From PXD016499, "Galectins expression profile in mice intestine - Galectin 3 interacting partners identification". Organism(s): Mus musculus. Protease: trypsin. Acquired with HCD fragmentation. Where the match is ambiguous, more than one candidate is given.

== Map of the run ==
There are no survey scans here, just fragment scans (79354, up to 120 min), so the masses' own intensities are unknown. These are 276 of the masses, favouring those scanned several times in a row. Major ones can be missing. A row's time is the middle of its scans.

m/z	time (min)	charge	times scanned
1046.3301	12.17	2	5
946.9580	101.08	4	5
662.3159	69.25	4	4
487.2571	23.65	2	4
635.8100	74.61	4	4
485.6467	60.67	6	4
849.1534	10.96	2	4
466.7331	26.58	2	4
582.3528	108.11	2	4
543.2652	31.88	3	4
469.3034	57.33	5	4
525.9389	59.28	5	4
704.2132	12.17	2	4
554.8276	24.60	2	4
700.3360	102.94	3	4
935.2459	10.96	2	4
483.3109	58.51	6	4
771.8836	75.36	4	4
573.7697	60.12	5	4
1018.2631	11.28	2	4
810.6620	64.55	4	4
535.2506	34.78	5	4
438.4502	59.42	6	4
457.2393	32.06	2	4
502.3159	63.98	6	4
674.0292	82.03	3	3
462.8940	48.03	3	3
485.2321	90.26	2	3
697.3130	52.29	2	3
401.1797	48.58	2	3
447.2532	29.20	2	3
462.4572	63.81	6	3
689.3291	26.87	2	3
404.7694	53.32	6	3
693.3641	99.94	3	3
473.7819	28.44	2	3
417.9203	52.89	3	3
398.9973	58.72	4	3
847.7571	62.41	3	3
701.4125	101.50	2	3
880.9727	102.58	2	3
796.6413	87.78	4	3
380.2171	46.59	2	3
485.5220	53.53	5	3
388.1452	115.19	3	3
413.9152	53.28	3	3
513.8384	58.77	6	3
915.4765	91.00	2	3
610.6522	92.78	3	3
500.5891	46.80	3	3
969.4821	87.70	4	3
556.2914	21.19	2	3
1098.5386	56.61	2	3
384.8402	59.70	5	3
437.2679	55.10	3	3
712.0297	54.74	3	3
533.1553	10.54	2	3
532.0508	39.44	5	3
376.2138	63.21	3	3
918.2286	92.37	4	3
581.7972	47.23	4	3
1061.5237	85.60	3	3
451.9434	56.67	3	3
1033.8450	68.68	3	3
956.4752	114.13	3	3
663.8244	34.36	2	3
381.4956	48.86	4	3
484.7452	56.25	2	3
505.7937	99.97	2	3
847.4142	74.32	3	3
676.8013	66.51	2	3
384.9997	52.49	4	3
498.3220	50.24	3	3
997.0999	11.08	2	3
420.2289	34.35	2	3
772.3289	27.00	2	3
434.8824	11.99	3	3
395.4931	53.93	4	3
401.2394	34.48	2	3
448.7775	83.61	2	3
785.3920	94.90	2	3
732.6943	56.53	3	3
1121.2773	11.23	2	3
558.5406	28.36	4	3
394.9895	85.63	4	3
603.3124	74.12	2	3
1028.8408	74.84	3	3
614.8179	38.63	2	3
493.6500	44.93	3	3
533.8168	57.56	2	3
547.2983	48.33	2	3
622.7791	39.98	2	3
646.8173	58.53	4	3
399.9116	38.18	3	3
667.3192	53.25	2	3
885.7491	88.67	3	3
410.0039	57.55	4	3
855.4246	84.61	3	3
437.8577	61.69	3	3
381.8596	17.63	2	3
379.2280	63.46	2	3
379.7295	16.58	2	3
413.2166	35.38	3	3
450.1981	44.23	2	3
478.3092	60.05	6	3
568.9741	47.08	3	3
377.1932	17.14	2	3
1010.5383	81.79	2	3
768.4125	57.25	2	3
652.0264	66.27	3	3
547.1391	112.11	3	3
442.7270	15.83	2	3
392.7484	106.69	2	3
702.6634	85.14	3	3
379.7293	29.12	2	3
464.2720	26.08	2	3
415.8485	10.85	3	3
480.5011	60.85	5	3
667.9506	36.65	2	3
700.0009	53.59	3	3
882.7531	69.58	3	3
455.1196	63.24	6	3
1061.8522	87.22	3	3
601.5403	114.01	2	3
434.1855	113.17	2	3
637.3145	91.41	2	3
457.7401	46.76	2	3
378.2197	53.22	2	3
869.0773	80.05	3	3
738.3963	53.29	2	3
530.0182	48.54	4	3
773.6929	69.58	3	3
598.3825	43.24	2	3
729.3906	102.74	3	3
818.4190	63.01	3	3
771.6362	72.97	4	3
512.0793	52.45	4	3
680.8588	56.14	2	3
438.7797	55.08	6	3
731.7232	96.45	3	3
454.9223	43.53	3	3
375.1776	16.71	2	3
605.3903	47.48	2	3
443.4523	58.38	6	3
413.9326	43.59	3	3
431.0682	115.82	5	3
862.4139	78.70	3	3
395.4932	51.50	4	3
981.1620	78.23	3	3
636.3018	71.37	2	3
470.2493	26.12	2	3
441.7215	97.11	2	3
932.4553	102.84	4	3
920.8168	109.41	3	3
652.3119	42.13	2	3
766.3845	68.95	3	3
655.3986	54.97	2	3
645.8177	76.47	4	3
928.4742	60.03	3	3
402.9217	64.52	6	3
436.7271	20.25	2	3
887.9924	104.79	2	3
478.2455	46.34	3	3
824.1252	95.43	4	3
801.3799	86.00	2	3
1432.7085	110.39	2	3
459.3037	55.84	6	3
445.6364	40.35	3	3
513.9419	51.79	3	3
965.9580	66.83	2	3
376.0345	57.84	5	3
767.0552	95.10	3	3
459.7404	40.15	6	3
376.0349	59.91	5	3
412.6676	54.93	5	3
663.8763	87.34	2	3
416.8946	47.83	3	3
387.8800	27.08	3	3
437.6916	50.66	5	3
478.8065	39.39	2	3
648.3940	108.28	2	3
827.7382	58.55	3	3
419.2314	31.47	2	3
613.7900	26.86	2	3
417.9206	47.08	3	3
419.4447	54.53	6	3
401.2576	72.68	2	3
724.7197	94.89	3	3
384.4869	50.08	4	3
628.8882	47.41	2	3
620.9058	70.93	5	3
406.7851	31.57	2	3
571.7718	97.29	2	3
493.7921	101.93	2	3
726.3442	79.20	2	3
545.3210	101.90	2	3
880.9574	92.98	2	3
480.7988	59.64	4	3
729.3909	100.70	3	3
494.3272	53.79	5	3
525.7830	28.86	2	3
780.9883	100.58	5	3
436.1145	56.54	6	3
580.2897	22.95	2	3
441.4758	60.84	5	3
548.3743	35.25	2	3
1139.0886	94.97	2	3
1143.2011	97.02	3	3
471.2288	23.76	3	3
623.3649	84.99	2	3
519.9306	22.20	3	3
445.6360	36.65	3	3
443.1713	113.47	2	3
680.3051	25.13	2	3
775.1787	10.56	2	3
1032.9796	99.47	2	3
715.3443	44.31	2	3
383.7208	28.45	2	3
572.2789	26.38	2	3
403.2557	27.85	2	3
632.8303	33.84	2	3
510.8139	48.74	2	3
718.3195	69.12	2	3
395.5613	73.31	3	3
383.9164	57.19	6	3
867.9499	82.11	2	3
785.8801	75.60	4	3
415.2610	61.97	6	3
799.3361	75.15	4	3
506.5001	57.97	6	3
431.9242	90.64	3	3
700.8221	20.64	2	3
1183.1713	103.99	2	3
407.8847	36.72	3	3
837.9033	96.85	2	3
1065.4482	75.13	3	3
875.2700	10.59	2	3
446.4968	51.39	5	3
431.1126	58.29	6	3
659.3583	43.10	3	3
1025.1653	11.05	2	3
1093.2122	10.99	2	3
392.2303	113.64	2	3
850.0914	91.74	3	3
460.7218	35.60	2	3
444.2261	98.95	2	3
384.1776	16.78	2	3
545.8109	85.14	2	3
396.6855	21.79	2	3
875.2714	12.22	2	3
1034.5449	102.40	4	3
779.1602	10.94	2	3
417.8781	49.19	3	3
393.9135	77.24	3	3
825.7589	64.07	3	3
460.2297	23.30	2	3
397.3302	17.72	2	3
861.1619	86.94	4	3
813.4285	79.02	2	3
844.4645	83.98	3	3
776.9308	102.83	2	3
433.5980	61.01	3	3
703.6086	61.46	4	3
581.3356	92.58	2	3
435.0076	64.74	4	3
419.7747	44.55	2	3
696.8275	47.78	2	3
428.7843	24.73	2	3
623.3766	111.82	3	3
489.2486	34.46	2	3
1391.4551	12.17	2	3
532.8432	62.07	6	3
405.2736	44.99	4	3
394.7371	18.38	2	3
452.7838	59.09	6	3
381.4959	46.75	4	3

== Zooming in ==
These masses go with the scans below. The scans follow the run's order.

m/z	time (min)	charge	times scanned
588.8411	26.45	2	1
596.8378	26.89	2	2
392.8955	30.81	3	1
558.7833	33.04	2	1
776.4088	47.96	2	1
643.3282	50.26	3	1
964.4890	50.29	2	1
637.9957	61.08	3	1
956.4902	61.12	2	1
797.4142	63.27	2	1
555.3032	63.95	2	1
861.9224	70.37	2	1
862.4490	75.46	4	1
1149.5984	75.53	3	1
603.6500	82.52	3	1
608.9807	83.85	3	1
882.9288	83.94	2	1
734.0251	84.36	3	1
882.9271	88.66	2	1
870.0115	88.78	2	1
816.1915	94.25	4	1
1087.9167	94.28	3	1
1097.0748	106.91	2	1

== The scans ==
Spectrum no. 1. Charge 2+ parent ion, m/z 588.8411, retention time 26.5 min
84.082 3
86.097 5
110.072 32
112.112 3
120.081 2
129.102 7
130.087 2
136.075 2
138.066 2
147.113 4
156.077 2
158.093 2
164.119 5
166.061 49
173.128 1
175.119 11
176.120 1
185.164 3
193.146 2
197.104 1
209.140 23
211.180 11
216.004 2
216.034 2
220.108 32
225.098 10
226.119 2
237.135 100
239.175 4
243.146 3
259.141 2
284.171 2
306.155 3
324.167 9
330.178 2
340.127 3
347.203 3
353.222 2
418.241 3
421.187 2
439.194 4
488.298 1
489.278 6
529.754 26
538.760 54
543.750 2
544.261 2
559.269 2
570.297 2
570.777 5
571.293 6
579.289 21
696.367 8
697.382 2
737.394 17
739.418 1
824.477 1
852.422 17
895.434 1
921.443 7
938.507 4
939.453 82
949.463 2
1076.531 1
Annotation: 84.082 imm K-17; 86.097 imm L/I; 110.072 imm H; 129.102 y1-18; 130.087 y1-17; 147.113 y1; 211.180 a2; 239.175 b2; 284.171 y2; 353.222 b3; 696.367 y6; 824.477 y7; 938.507 y8
Candidates, best first:
1. [Delta:H(2)C(2)]-VINKPVSEHK (40%)
2. none of these (60%)

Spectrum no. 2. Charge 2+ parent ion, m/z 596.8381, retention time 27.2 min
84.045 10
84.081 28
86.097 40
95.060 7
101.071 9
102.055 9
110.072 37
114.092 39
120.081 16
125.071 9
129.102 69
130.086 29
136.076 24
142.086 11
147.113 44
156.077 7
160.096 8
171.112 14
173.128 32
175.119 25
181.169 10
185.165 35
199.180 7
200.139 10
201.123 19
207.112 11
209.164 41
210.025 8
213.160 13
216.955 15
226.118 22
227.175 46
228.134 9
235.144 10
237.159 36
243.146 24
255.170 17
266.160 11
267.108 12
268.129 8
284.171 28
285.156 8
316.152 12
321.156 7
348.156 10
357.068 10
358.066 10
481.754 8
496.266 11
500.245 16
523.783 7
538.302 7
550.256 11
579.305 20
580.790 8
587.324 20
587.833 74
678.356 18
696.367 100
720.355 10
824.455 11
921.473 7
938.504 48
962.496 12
Annotation: 84.045 imm E-18; 84.081 imm K-17; 86.097 imm L/I; 102.055 imm E; 110.072 imm H; 114.092 a1; 129.102 y1-18; 130.086 y1-17; 142.086 b1; 147.113 y1; 200.139 internal-IN-28; 227.175 a2; 228.134 internal-IN; 237.159 b2-18; 243.146 internal-NK; 255.170 b2; 266.160 y2-18; 267.108 internal-EH; 284.171 y2; 316.152 internal-VSE; 500.245 y4; 523.783 b9(2+); 587.833 precursor-18(2+); 678.356 y6-18; 696.367 y6; 824.455 y7; 921.473 y8-17; 938.504 y8
Candidates, best first:
1. [Acetyl]-VINKPVSEHK (85%)
2. none of these (15%)

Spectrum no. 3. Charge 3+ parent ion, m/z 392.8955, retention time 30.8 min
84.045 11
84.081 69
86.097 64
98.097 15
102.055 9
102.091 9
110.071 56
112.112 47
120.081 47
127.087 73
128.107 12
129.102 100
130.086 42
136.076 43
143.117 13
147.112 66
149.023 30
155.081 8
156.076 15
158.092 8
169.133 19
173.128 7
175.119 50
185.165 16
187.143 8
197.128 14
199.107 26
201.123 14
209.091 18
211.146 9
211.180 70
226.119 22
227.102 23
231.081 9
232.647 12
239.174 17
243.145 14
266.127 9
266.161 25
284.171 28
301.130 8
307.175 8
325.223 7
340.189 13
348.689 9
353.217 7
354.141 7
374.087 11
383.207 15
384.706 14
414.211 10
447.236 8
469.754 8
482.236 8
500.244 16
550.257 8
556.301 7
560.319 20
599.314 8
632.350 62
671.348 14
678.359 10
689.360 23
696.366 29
Compared with scan 2, the neutral mass is about 16.00 Da lighter. The peaks in common include scan 2's y1, y2, y4 and y6. Shifted by that mass: that scan's b2 to 239.174.
Annotation: 84.045 imm E-18; 84.081 imm K-17; 86.097 imm L/I; 98.097 a1; 102.055 imm E; 110.071 imm H; 129.102 y1-18; 130.086 y1-17; 147.112 y1; 211.180 a2; 232.647 b4-17(2+); 239.174 b2; 266.161 y2-18; 284.171 y2; 325.223 a3; 348.689 y6(2+); 353.217 b3; 354.141 internal-SEH; 469.754 y8(2+); 482.236 y4-18; 500.244 y4; 550.257 internal-PVSEH; 599.314 y5; 678.359 y6-18; 696.366 y6
Candidates, best first:
1. [Delta:H(2)C(2)]-VINKPVSEHK (85%)
2. none of these (15%)

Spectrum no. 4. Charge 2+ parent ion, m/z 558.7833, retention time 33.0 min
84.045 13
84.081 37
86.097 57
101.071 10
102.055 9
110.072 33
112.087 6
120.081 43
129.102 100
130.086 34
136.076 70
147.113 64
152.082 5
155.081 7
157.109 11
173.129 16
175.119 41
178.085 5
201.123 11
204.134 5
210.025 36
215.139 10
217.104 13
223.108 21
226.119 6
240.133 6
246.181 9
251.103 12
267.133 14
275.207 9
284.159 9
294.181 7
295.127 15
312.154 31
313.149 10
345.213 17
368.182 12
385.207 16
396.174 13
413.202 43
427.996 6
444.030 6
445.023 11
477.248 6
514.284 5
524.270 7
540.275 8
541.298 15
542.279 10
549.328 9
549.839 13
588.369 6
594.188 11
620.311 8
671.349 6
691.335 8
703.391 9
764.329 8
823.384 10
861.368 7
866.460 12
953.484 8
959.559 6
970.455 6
Annotation: 84.045 imm E-18; 84.081 imm K-17; 86.097 imm L/I; 102.055 imm E; 129.102 y1-18; 130.086 y1-17; 136.076 imm Y; 147.113 y1; 223.108 a2; 251.103 b2; 275.207 y2; 477.248 y8(2+); 588.369 y5; 703.391 y6; 866.460 y7; 953.484 y8; 970.455 b8
Candidates, best first:
1. YSYDALEKK (99%)

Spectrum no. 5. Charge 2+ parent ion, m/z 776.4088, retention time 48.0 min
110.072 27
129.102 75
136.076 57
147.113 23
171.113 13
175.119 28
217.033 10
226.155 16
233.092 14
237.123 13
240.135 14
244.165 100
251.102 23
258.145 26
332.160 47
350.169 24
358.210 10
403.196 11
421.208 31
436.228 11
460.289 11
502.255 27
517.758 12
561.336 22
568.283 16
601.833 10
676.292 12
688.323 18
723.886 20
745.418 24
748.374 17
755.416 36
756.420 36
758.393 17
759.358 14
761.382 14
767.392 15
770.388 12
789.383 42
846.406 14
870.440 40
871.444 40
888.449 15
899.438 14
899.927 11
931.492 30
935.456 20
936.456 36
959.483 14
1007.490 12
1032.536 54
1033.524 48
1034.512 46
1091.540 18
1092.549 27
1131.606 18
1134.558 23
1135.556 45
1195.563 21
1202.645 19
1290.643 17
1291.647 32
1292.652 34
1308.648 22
Annotation: 110.072 imm H; 129.102 y1-18; 136.076 imm Y; 147.113 y1; 226.155 y2-18; 233.092 b2-18; 240.135 internal-SVA-18; 244.165 y2; 251.102 b2; 258.145 internal-SVA; 332.160 b3-18; 350.169 b3; 403.196 b4-18; 421.208 b4; 846.406 b8-18; 931.492 y8; 1032.536 y9; 1131.606 y10; 1195.563 b11; 1202.645 y11; 1290.643 b12-18; 1308.648 b12
Candidates, best first:
1. YSVAVTWGGHHIPK (99%)

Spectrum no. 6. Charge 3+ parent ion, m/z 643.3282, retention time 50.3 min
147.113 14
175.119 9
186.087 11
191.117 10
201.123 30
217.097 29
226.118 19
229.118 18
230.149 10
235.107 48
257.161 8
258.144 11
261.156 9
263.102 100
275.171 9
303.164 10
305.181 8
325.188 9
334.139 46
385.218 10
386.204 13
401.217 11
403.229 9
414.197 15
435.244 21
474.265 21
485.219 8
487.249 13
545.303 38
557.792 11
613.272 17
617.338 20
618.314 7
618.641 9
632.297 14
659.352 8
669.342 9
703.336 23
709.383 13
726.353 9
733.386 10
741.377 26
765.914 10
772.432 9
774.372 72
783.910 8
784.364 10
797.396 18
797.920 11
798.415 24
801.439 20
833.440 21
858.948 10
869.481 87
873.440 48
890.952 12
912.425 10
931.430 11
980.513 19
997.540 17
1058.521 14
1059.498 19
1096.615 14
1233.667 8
Annotation: 147.113 y1; 226.118 internal-QP; 235.107 a2; 257.161 y2-18; 258.144 y2-17; 263.102 b2; 275.171 y2; 325.188 internal-VQP; 334.139 b3; 385.218 y3-18; 386.204 y3-17; 403.229 y3; 435.244 y8(2+); 474.265 y4; 485.219 internal-TM[Oxidation]HV; 545.303 y5; 617.338 y11(2+); 709.383 y13-64(2+); 741.377 y13(2+); 772.432 y7; 797.920 y14(2+); 801.439 y15-64(2+); 833.440 y15(2+); 858.948 y16-64(2+); 869.481 y8; 890.952 y16(2+); 931.430 b8; 980.513 y9-17; 997.540 y9; 1059.498 b9; 1096.615 y10; 1233.667 y11
Candidates, best first:
1. FDALTM[Oxidation]HVQPQVAAQQK (99%)

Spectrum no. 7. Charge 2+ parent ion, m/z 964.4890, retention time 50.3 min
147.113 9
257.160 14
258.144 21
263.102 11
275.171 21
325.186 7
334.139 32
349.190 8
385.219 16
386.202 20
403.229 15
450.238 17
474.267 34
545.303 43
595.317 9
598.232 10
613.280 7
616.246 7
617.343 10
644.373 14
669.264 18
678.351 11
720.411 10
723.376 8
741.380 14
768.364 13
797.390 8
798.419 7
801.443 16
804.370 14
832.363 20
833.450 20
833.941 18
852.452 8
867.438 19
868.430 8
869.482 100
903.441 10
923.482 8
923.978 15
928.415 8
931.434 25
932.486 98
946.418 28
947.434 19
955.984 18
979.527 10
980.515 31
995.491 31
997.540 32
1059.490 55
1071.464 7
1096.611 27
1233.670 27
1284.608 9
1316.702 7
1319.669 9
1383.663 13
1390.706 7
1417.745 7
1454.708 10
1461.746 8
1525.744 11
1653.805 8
The same neutral mass as scan 6, in a different charge state and at about the same time. The peaks in common include scan 6's y4, y5, y8, y9, y10, y11, y11(2+) and y13(2+).
Annotation: 147.113 y1; 257.160 y2-18; 258.144 y2-17; 263.102 b2; 275.171 y2; 325.186 internal-VQP; 334.139 b3; 385.219 y3-18; 386.202 y3-17; 403.229 y3; 474.267 y4; 545.303 y5; 595.317 internal-PQVAAQ; 617.343 y11(2+); 644.373 y6; 741.380 y13(2+); 768.364 b7-64; 804.370 a7; 832.363 b7; 852.452 y8-17; 867.438 b8-64; 869.482 y8; 903.441 a8; 931.434 b8; 932.486 precursor-64(2+); 980.515 y9-17; 995.491 b9-64; 997.540 y9; 1059.490 b9; 1096.611 y10; 1233.670 y11; 1284.608 b11; 1316.702 y12-64; 1319.669 b12-64; 1383.663 b12; 1390.706 b13-64; 1417.745 y13-64; 1454.708 b13; 1461.746 b14-64; 1525.744 b14; 1653.805 b15
Candidates, best first:
1. FDALTM[Oxidation]HVQPQVAAQQK (99%)

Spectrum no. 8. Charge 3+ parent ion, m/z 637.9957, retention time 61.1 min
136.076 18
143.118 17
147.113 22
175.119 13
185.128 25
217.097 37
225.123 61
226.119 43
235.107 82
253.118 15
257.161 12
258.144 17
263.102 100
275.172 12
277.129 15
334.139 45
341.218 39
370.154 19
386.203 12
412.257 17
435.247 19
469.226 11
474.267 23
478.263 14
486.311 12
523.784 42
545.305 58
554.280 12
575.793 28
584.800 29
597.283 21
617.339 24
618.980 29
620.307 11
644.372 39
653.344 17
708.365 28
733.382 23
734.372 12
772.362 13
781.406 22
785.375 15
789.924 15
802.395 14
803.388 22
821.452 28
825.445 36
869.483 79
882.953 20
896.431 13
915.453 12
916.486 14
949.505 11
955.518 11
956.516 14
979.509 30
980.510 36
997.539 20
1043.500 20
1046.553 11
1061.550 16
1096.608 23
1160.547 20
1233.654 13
Against scan 6, the neutral mass is about 16.00 Da lighter. The peaks in common include scan 6's y4, y5, y8, y8(2+), y9, y10, y11 and y11(2+). Moved by the same mass, divided by the ion's charge: that scan's b9 to 1043.500, y13(2+) to 733.382, y14(2+) to 789.924, y15(2+) to 825.445, y16(2+) to 882.953.
Annotation: 147.113 y1; 185.128 internal-AL; 226.119 internal-QP; 235.107 a2; 257.161 y2-18; 258.144 y2-17; 263.102 b2; 275.172 y2; 334.139 b3; 370.154 internal-TMH; 386.203 y3-17; 435.247 y8(2+); 469.226 internal-TMHV; 474.267 y4; 545.305 y5; 617.339 y11(2+); 644.372 y6; 733.382 y13(2+); 781.406 y14-17(2+); 789.924 y14(2+); 825.445 y15(2+); 869.483 y8; 882.953 y16(2+); 980.510 y9-17; 997.539 y9; 1043.500 b9; 1096.608 y10; 1233.654 y11
Candidates, best first:
1. FDALTMHVQPQVAAQQK (99%)

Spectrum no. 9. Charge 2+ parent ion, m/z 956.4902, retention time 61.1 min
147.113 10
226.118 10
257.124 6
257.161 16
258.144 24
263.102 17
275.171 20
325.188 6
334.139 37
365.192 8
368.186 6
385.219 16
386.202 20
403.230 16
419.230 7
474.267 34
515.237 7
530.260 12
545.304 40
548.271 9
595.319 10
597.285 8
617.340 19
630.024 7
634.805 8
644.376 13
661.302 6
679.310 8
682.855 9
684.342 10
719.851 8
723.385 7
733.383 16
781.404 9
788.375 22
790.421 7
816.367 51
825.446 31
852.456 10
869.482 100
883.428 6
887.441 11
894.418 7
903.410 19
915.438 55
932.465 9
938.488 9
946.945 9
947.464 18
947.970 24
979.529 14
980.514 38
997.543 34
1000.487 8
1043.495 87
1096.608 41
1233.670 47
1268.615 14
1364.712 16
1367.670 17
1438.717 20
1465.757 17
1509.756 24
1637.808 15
Same neutral mass as scan 8, at another charge and at about the same time. Shared peaks include that scan's y6, y8, y9, y10, y11, y11(2+), y13(2+) and y15(2+).
Annotation: 147.113 y1; 226.118 internal-QP; 257.124 internal-QQ; 257.161 y2-18; 258.144 y2-17; 263.102 b2; 275.171 y2; 325.188 internal-VQP; 334.139 b3; 365.192 internal-HVQ; 385.219 y3-18; 386.202 y3-17; 403.230 y3; 474.267 y4; 530.260 b5-18; 545.304 y5; 548.271 b5; 595.319 internal-PQVAAQ; 617.340 y11(2+); 634.805 b11(2+); 644.376 y6; 661.302 b6-18; 679.310 b6; 682.855 y12(2+); 684.342 b12(2+); 719.851 b13(2+); 733.383 y13(2+); 781.404 y14-17(2+); 788.375 a7; 816.367 b7; 825.446 y15(2+); 852.456 y8-17; 869.482 y8; 883.428 b16(2+); 887.441 a8; 915.438 b8; 947.970 precursor-17(2+); 980.514 y9-17; 997.543 y9; 1043.495 b9; 1096.608 y10; 1233.670 y11; 1268.615 b11; 1364.712 y12; 1367.670 b12; 1438.717 b13; 1465.757 y13; 1509.756 b14; 1637.808 b15
Candidates, best first:
1. FDALTMHVQPQVAAQQK (99%)

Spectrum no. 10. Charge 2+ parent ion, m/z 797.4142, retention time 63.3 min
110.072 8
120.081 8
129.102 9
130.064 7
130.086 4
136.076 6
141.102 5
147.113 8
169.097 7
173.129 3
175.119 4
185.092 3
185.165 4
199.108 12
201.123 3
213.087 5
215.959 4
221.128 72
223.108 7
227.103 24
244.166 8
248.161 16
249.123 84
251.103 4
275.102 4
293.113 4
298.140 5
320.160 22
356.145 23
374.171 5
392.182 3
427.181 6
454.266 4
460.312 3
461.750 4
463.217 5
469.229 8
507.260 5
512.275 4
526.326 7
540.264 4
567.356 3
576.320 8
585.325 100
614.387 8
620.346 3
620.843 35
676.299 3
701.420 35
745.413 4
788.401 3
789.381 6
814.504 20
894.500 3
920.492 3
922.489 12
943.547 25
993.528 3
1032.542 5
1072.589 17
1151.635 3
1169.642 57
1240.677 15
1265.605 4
Annotation: 110.072 imm H; 129.102 y1-18; 130.086 y1-17; 136.076 imm Y; 147.113 y1; 244.166 y2; 275.102 b2-18; 293.113 b2; 374.171 b3-18; 392.182 b3; 463.217 b4; 745.413 y7; 788.401 precursor-18(2+); 1032.542 y9
Candidates, best first:
1. [Acetyl]-YSVAVTWGGHHIPK (40%)
2. none of these (60%)

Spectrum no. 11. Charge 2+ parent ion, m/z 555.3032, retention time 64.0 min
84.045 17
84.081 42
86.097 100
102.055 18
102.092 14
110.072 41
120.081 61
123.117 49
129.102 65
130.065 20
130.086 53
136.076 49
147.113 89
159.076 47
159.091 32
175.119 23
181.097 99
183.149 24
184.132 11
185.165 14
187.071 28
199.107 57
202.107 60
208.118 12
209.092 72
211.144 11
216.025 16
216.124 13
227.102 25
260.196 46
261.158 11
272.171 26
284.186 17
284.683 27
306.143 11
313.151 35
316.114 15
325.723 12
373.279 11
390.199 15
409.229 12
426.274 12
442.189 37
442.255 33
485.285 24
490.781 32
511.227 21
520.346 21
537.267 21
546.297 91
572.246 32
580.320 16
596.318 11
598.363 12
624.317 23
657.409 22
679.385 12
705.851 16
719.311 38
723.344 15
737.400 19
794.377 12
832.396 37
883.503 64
Annotation: 84.045 imm E-18; 84.081 imm K-17; 86.097 imm L/I; 102.055 a1; 110.072 imm H; 120.081 imm F; 129.102 y1-18; 130.086 y1-17; 147.113 y1; 199.107 a2; 209.092 b2-18; 227.102 b2; 260.196 y2; 261.158 internal-FI; 306.143 b3-18; 373.279 y3; 442.255 y7(2+); 490.781 y8(2+); 511.227 internal-PEHF; 520.346 y4; 546.297 precursor-18(2+); 572.246 b5-18; 624.317 internal-PEHFI; 657.409 y5; 719.311 b6-18; 737.400 internal-PEHFIL; 832.396 b7-18; 883.503 y7
Candidates, best first:
1. EPPEHFILK (99%)

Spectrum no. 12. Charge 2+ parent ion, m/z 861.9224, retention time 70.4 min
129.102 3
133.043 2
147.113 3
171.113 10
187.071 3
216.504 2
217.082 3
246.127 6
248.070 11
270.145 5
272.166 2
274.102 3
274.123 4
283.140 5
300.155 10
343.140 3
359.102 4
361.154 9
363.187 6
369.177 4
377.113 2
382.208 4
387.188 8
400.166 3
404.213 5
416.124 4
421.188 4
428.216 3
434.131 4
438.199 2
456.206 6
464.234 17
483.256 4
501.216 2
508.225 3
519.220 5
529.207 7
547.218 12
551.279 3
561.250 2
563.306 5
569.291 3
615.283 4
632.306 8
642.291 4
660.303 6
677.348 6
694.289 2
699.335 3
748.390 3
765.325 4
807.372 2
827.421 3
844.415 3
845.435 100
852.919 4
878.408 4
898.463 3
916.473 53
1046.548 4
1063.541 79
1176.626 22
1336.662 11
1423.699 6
Annotation: 129.102 y1-18; 133.043 imm C(cam); 147.113 y1; 171.113 b2; 187.071 internal-GE; 217.082 internal-ES; 246.127 internal-C[Carbamidomethyl]I-28; 248.070 internal-SC[Carbamidomethyl]; 274.102 internal-GES; 274.123 internal-C[Carbamidomethyl]I; 283.140 internal-PAN; 300.155 b3; 359.102 internal-ESC[Carbamidomethyl]-18; 361.154 internal-SC[Carbamidomethyl]I; 363.187 y3; 369.177 b4-18; 377.113 internal-ESC[Carbamidomethyl]; 382.208 internal-PANV; 387.188 b4; 421.188 internal-C[Carbamidomethyl]IF; 434.131 internal-GESC[Carbamidomethyl]; 464.234 y4; 483.256 internal-PANVT; 508.225 internal-SC[Carbamidomethyl]IF; 519.220 a5; 529.207 b5-18; 547.218 b5; 563.306 y5; 632.306 a6; 642.291 b6-18; 660.303 b6; 677.348 y6; 748.390 y7; 807.372 b7; 827.421 y8-18; 845.435 y8; 852.919 precursor-18(2+); 878.408 b8; 898.463 y9-18; 916.473 y9; 1063.541 y10; 1176.626 y11; 1336.662 y12; 1423.699 y13
Candidates, best first:
1. LGESC[Carbamidomethyl]IFAPANVTSEK (99%)

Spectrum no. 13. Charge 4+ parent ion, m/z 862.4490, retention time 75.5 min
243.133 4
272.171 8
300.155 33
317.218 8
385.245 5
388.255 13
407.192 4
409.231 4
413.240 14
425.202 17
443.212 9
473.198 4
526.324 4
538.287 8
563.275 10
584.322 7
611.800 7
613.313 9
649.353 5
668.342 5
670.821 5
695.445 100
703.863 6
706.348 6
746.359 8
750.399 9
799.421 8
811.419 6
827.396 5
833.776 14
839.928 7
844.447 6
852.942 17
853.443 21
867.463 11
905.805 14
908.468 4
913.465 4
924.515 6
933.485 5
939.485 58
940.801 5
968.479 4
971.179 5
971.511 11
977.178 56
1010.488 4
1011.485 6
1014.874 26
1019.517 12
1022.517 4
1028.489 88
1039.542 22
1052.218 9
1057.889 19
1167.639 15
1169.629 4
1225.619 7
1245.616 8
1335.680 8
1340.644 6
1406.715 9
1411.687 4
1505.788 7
Annotation: 300.155 b3; 385.245 a4; 413.240 b4; 526.324 b5; 649.353 y6; 750.399 y7; 799.421 b7; 908.468 y9; 933.485 b25(3+); 1022.517 y10; 1039.542 y19(2+)
Candidates, best first:
1. GLEILTD[Carbamidomethyl]MSRPVQLSDRETLLNSATTSLNSK (25%)
2. GLEILTDM[Carbamidomethyl]SRPVQLSDRETLLNSATTSLNSK (10%)
3. none of these (65%)

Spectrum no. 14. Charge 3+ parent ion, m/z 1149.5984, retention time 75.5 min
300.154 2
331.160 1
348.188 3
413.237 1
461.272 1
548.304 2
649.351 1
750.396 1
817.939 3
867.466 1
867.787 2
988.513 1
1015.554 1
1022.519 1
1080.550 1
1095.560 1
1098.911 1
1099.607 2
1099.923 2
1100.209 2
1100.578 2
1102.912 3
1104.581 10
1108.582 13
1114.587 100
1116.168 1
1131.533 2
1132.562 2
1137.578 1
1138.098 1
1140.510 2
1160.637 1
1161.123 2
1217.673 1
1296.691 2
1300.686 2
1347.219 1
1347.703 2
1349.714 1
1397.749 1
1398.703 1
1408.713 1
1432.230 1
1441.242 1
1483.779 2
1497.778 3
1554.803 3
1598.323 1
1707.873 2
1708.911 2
Annotation: 300.154 b3; 331.160 y3-17; 348.188 y3; 413.237 b4; 461.272 y4; 548.304 y5; 649.351 y6; 750.396 y7; 817.939 y15(2+); 1022.519 y10; 1080.550 y20-17(2+); 1137.578 y21(2+); 1349.714 y13; 1441.242 b26-18(2+); 1497.778 b13; 1598.323 b29-18(2+)
Candidates, best first:
1. GLEILTDM[Carbamidomethyl]SRPVQLSDRETLLNSATTSLNSK (25%)
2. GLEILTD[Carbamidomethyl]MSRPVQLSDRETLLNSATTSLNSK (10%)
3. none of these (65%)

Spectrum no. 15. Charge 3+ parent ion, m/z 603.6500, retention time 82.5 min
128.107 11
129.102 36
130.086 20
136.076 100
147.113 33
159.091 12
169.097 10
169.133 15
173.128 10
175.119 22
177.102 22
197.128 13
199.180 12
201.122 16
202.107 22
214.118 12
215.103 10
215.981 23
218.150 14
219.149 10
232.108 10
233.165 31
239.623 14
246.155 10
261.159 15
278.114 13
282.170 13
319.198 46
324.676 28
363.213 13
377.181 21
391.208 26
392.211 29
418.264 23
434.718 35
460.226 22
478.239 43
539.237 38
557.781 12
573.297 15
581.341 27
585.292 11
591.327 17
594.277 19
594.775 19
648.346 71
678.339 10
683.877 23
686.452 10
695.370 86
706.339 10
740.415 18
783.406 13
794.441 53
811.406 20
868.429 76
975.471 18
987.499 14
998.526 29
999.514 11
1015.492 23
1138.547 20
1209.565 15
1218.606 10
Annotation: 129.102 y1-18; 130.086 y1-17; 136.076 imm Y; 147.113 y1; 169.133 a2; 197.128 b2; 201.122 y2-17; 214.118 internal-VN; 218.150 y2; 239.623 b5(2+); 278.114 internal-NY; 319.198 y3; 324.676 b7(2+); 363.213 a4; 377.181 internal-VNY; 391.208 b4; 418.264 y4; 434.718 b9(2+); 460.226 b5-18; 478.239 b5; 557.781 b11(2+); 591.327 b6; 648.346 b7; 678.339 y6-17; 695.370 y6; 794.441 y7; 811.406 b8; 868.429 b9; 987.499 a10; 998.526 y9; 1015.492 b10; 1218.606 y11
Candidates, best first:
1. [Delta:H(2)C(2)]-VAGHSLGYGFVNYVTAK (85%)
2. none of these (15%)

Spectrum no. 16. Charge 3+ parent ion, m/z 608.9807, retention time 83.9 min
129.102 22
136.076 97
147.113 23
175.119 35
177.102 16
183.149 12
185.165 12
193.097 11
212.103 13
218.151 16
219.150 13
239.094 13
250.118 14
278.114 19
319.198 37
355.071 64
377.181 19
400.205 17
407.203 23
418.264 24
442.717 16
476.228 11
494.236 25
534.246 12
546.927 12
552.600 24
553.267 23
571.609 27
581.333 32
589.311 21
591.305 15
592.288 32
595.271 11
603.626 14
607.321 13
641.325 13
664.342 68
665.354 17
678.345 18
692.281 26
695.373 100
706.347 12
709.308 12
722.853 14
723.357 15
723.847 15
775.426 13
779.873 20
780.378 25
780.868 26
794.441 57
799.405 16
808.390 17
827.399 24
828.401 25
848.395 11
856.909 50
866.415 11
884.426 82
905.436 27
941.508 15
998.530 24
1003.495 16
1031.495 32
Relative to scan 15, this peptide measures about 15.99 Da heavier. Recurring here: scan 15's y1, y2, y3, y4, y6, y7 and y9. Shifted by that mass: scan 15's b4 to 407.203, b5 to 494.236, b6 to 607.321, b7 to 664.342, b8 to 827.399.
Annotation: 129.102 y1-18; 136.076 imm Y; 147.113 y1; 218.151 y2; 250.118 internal-NY-28; 278.114 internal-NY; 319.198 y3; 377.181 internal-VNY; 407.203 b4; 418.264 y4; 442.717 b9(2+); 476.228 b5-18; 494.236 b5; 581.333 y5; 589.311 b6-18; 607.321 b6; 664.342 b7; 678.345 y6-17; 695.373 y6; 794.441 y7; 799.405 a8; 827.399 b8; 828.401 b8+i; 866.415 b9-18; 884.426 b9; 941.508 y8; 998.530 y9; 1003.495 a10; 1031.495 b10
Candidates, best first:
1. [Acetyl]-VAGHSLGYGFVNYVTAK (80%)
2. none of these (20%)

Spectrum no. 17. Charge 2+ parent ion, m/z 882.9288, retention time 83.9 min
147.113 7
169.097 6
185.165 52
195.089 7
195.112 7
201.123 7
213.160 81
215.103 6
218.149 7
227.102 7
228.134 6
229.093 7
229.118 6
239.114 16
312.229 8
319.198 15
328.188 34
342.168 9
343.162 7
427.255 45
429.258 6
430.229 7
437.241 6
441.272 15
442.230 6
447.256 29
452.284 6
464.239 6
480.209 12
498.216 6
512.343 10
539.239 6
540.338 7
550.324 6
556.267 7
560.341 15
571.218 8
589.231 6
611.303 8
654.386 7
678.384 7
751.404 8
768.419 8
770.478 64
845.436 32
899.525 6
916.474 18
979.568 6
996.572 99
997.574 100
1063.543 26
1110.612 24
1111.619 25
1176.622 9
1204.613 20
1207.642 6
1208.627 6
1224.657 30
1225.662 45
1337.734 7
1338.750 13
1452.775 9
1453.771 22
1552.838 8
Annotation: 147.113 y1; 195.112 b2-18; 342.168 b3; 464.239 y4; 571.218 b5-18; 589.231 b5; 845.436 y8; 916.474 y9; 1063.543 y10; 1176.622 y11
Candidates, best first:
1. [Acetyl]-LGESC[Carbamidomethyl]IFAPANVTSEK (35%)
2. none of these (65%)

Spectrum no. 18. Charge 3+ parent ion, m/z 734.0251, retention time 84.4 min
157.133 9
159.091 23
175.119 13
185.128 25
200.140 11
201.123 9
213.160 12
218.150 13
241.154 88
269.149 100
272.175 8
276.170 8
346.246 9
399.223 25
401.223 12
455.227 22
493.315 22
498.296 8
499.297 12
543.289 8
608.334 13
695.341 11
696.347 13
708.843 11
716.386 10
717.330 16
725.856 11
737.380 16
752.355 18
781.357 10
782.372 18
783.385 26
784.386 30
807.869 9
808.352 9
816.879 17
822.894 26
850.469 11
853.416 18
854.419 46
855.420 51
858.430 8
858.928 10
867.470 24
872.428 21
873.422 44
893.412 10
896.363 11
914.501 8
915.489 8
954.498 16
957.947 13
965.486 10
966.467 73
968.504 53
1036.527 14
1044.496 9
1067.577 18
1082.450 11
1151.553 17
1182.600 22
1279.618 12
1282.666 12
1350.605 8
Annotation: 159.091 imm W; 200.140 y2-18; 201.123 y2-17; 218.150 y2; 241.154 a2; 269.149 b2; 276.170 internal-FK; 346.246 y3; 455.227 b3; 493.315 y4; 608.334 y5; 708.843 y12(2+); 737.380 y6; 752.355 y13(2+); 784.386 b6; 807.869 y14-18(2+); 808.352 y14-17(2+); 816.879 y14(2+); 850.469 y7; 873.422 y15(2+); 957.947 y16-17(2+); 965.486 y8; 966.467 y16(2+); 1036.527 y9; 1151.553 y10; 1279.618 y11; 1350.605 b11
Candidates, best first:
1. [Delta:H(2)C(2)]-IEWLESHQDADIEDFKAK (80%)
2. none of these (20%)

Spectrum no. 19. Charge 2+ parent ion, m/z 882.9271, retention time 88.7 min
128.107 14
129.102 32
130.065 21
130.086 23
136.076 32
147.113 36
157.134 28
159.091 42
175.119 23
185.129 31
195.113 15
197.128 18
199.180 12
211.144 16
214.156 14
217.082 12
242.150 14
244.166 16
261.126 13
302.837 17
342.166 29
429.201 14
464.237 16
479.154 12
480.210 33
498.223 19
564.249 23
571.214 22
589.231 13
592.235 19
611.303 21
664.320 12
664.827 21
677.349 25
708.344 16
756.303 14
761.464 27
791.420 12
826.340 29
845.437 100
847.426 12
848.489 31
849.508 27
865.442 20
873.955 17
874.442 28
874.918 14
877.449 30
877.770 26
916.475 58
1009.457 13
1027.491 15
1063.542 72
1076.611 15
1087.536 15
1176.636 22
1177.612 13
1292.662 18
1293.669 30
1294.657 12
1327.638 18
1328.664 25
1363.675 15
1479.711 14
Against scan 12, this peptide measures about 42.01 Da heavier. The peaks in common include that scan's y1, y4, y6, y8, y9, y10 and y11. Moved by the same mass: scan 12's b3 to 342.166, b4 to 429.201, b5 to 589.231.
Annotation: 128.107 a1; 129.102 y1-18; 130.086 y1-17; 147.113 y1; 185.129 a2; 195.113 b2-18; 342.166 b3; 429.201 b4; 464.237 y4; 571.214 b5-18; 589.231 b5; 677.349 y6; 845.437 y8; 916.475 y9; 1063.542 y10; 1176.636 y11
Candidates, best first:
1. [Acetyl]-LGESC[Carbamidomethyl]IFAPANVTSEK (90%)

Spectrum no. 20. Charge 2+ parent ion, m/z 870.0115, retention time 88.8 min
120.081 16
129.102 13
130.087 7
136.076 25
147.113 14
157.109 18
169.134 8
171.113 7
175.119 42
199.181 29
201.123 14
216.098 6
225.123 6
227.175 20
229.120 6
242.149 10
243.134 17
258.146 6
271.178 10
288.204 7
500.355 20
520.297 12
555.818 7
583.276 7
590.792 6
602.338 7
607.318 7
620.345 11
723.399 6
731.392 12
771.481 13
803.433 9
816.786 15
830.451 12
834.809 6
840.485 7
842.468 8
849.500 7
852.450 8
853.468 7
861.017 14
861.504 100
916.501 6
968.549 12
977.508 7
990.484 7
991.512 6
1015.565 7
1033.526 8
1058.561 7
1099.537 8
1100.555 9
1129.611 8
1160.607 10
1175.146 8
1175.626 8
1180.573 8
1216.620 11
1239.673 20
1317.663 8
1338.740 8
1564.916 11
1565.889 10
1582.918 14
Annotation: 157.109 y1-18; 175.119 y1; 199.181 internal-LL-28; 201.123 internal-LS; 227.175 internal-LL; 229.120 internal-EV; 271.178 y2-17; 288.204 y2; 500.355 y4; 520.297 b10(2+); 555.818 b11(2+); 620.345 b12(2+); 771.481 y7; 861.017 precursor-18(2+); 861.504 precursor-17(2+); 968.549 b9; 1129.611 y11; 1239.673 b12; 1338.740 b13; 1564.916 b15; 1565.889 y15-17; 1582.918 y15
Candidates, best first:
1. RQVLLSAAEAAEVILR (99%)

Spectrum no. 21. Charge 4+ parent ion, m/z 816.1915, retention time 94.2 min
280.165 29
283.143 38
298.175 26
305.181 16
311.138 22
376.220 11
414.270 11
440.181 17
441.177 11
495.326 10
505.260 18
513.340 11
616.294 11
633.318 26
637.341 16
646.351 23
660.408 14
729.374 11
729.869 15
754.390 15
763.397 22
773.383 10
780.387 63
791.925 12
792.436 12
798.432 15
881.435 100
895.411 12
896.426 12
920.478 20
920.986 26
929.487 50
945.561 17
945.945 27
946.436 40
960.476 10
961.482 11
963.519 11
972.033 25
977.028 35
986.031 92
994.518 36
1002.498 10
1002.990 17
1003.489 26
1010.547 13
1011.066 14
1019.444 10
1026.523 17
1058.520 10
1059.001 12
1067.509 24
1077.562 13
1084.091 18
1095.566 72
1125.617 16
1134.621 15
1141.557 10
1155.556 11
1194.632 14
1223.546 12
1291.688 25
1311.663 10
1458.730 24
Annotation: 280.165 internal-SIP-18; 298.175 internal-SIP; 305.181 y3; 376.220 y4; 414.270 b4; 495.326 b5-18; 505.260 y5; 513.340 b5; 616.294 y6-17; 633.318 y6; 637.341 y12-18(2+); 646.351 y12(2+); 660.408 b6; 780.387 y7; 798.432 y30(4+); 881.435 y8; 920.478 b18-18(2+); 920.986 b18-18(2+)+i; 929.487 b18(2+); 977.028 b19-18(2+); 986.031 b19(2+); 994.518 y9; 1077.562 y10-18; 1084.091 b21(2+); 1095.566 y10; 1125.617 b22-18(2+); 1134.621 b22(2+); 1194.632 y11; 1291.688 y12
Candidates, best first:
1. ALKTVFGVEPDLTREGGSIPVTLTFQEATGK (99%)

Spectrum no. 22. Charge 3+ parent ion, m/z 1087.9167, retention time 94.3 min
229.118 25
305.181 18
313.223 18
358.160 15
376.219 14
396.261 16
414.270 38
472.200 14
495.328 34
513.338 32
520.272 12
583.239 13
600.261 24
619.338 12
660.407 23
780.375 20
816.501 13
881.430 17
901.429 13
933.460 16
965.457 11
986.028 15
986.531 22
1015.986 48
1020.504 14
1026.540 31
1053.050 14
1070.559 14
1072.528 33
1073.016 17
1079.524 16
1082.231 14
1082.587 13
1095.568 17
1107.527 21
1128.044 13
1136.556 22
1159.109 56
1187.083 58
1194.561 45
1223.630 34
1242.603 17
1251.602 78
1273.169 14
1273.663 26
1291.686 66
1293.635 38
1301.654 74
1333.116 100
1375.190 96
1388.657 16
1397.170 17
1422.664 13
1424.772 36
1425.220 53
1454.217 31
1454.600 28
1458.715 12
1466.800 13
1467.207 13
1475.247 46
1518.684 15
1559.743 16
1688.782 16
Same neutral mass as scan 21, in a different charge state and at about the same time. Recurring here: that scan's b6, b19(2+), y3, y4, y7, y8, y10 and y12.
Annotation: 305.181 y3; 313.223 b3; 376.219 y4; 396.261 b4-18; 414.270 b4; 495.328 b5-18; 513.338 b5; 660.407 b6; 780.375 y7; 816.501 b8; 881.430 y8; 986.028 b19(2+); 986.531 b19(2+)+i; 1026.540 y29(3+); 1053.050 y20(2+); 1082.231 precursor-17(3+); 1095.568 y10; 1159.109 y22(2+); 1223.630 y23(2+); 1273.169 y24(2+); 1273.663 y12-18; 1291.686 y12; 1301.654 y25(2+); 1375.190 y26(2+); 1475.247 y28(2+)
Candidates, best first:
1. ALKTVFGVEPDLTREGGSIPVTLTFQEATGK (90%)
Probably mixed in: DIENQYETQITQIEHEVSSSGQEVQSSAK (3+, m/z 1088.84): 229.118 b2; 358.160 b3; 472.200 b4; 520.272 y5; 600.261 b5; 619.338 y6; 933.460 y9; 1107.527 y11; 1194.561 y12; 1422.664 y14

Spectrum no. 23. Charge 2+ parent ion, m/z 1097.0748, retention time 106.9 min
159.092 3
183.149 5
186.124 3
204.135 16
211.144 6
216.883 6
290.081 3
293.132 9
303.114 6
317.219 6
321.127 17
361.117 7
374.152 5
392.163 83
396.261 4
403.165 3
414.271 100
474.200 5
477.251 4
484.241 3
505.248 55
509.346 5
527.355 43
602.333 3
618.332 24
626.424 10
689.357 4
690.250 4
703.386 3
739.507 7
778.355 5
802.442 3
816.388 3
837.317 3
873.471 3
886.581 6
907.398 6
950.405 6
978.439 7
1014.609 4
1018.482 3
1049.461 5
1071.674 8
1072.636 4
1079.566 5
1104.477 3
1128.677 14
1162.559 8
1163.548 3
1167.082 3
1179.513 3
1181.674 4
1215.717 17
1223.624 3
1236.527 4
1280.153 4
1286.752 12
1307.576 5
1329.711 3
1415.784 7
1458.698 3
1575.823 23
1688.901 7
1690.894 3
Annotation: 183.149 internal-LP-28; 186.124 y2-18; 204.135 y2; 211.144 internal-LP; 290.081 internal-C[Carbamidomethyl]E; 293.132 a2; 303.114 b2-18; 317.219 y3; 321.127 b2; 361.117 internal-C[Carbamidomethyl]EA; 374.152 b3-18; 392.163 b3; 396.261 y4-18; 403.165 internal-IC[Carbamidomethyl]E; 414.271 y4; 474.200 internal-IC[Carbamidomethyl]EA; 477.251 a4; 505.248 b4; 527.355 y5; 618.332 b5; 626.424 y6; 739.507 y7; 778.355 b6; 886.581 y8; 907.398 b7; 978.439 b8; 1104.477 b10-18; 1128.677 y12; 1179.513 b11; 1215.717 y13; 1236.527 b12; 1286.752 y14; 1307.576 b13; 1415.784 y15; 1575.823 y16; 1688.901 y17
Candidates, best first:
1. [Delta:H(2)C(2)]-FM[Oxidation]ALIC[Carbamidomethyl]EASGGGAFLVLPLGK (90%)

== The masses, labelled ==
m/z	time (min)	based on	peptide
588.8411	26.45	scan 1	[Delta:H(2)C(2)]-VINKPVSEHK (only a guess)
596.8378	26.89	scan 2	[Acetyl]-VINKPVSEHK
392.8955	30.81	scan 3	[Delta:H(2)C(2)]-VINKPVSEHK
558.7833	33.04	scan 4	YSYDALEKK
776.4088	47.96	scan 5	YSVAVTWGGHHIPK
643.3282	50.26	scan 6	FDALTM[Oxidation]HVQPQVAAQQK
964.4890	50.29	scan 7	FDALTM[Oxidation]HVQPQVAAQQK
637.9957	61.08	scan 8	FDALTMHVQPQVAAQQK
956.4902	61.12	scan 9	FDALTMHVQPQVAAQQK
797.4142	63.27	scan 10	[Acetyl]-YSVAVTWGGHHIPK (only a guess)
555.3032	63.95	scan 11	EPPEHFILK
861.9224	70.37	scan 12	LGESC[Carbamidomethyl]IFAPANVTSEK
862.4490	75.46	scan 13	GLEILTD[Carbamidomethyl]MSRPVQLSDRETLLNSATTSLNSK (only a guess)
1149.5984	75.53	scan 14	GLEILTDM[Carbamidomethyl]SRPVQLSDRETLLNSATTSLNSK (only a guess)
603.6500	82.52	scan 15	[Delta:H(2)C(2)]-VAGHSLGYGFVNYVTAK
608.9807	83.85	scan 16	[Acetyl]-VAGHSLGYGFVNYVTAK (uncertain)
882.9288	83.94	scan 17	[Acetyl]-LGESC[Carbamidomethyl]IFAPANVTSEK (only a guess)
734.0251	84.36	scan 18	[Delta:H(2)C(2)]-IEWLESHQDADIEDFKAK (uncertain)
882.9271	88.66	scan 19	[Acetyl]-LGESC[Carbamidomethyl]IFAPANVTSEK
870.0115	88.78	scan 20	RQVLLSAAEAAEVILR
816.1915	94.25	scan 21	ALKTVFGVEPDLTREGGSIPVTLTFQEATGK
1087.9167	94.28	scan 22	ALKTVFGVEPDLTREGGSIPVTLTFQEATGK
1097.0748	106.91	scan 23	[Delta:H(2)C(2)]-FM[Oxidation]ALIC[Carbamidomethyl]EASGGGAFLVLPLGK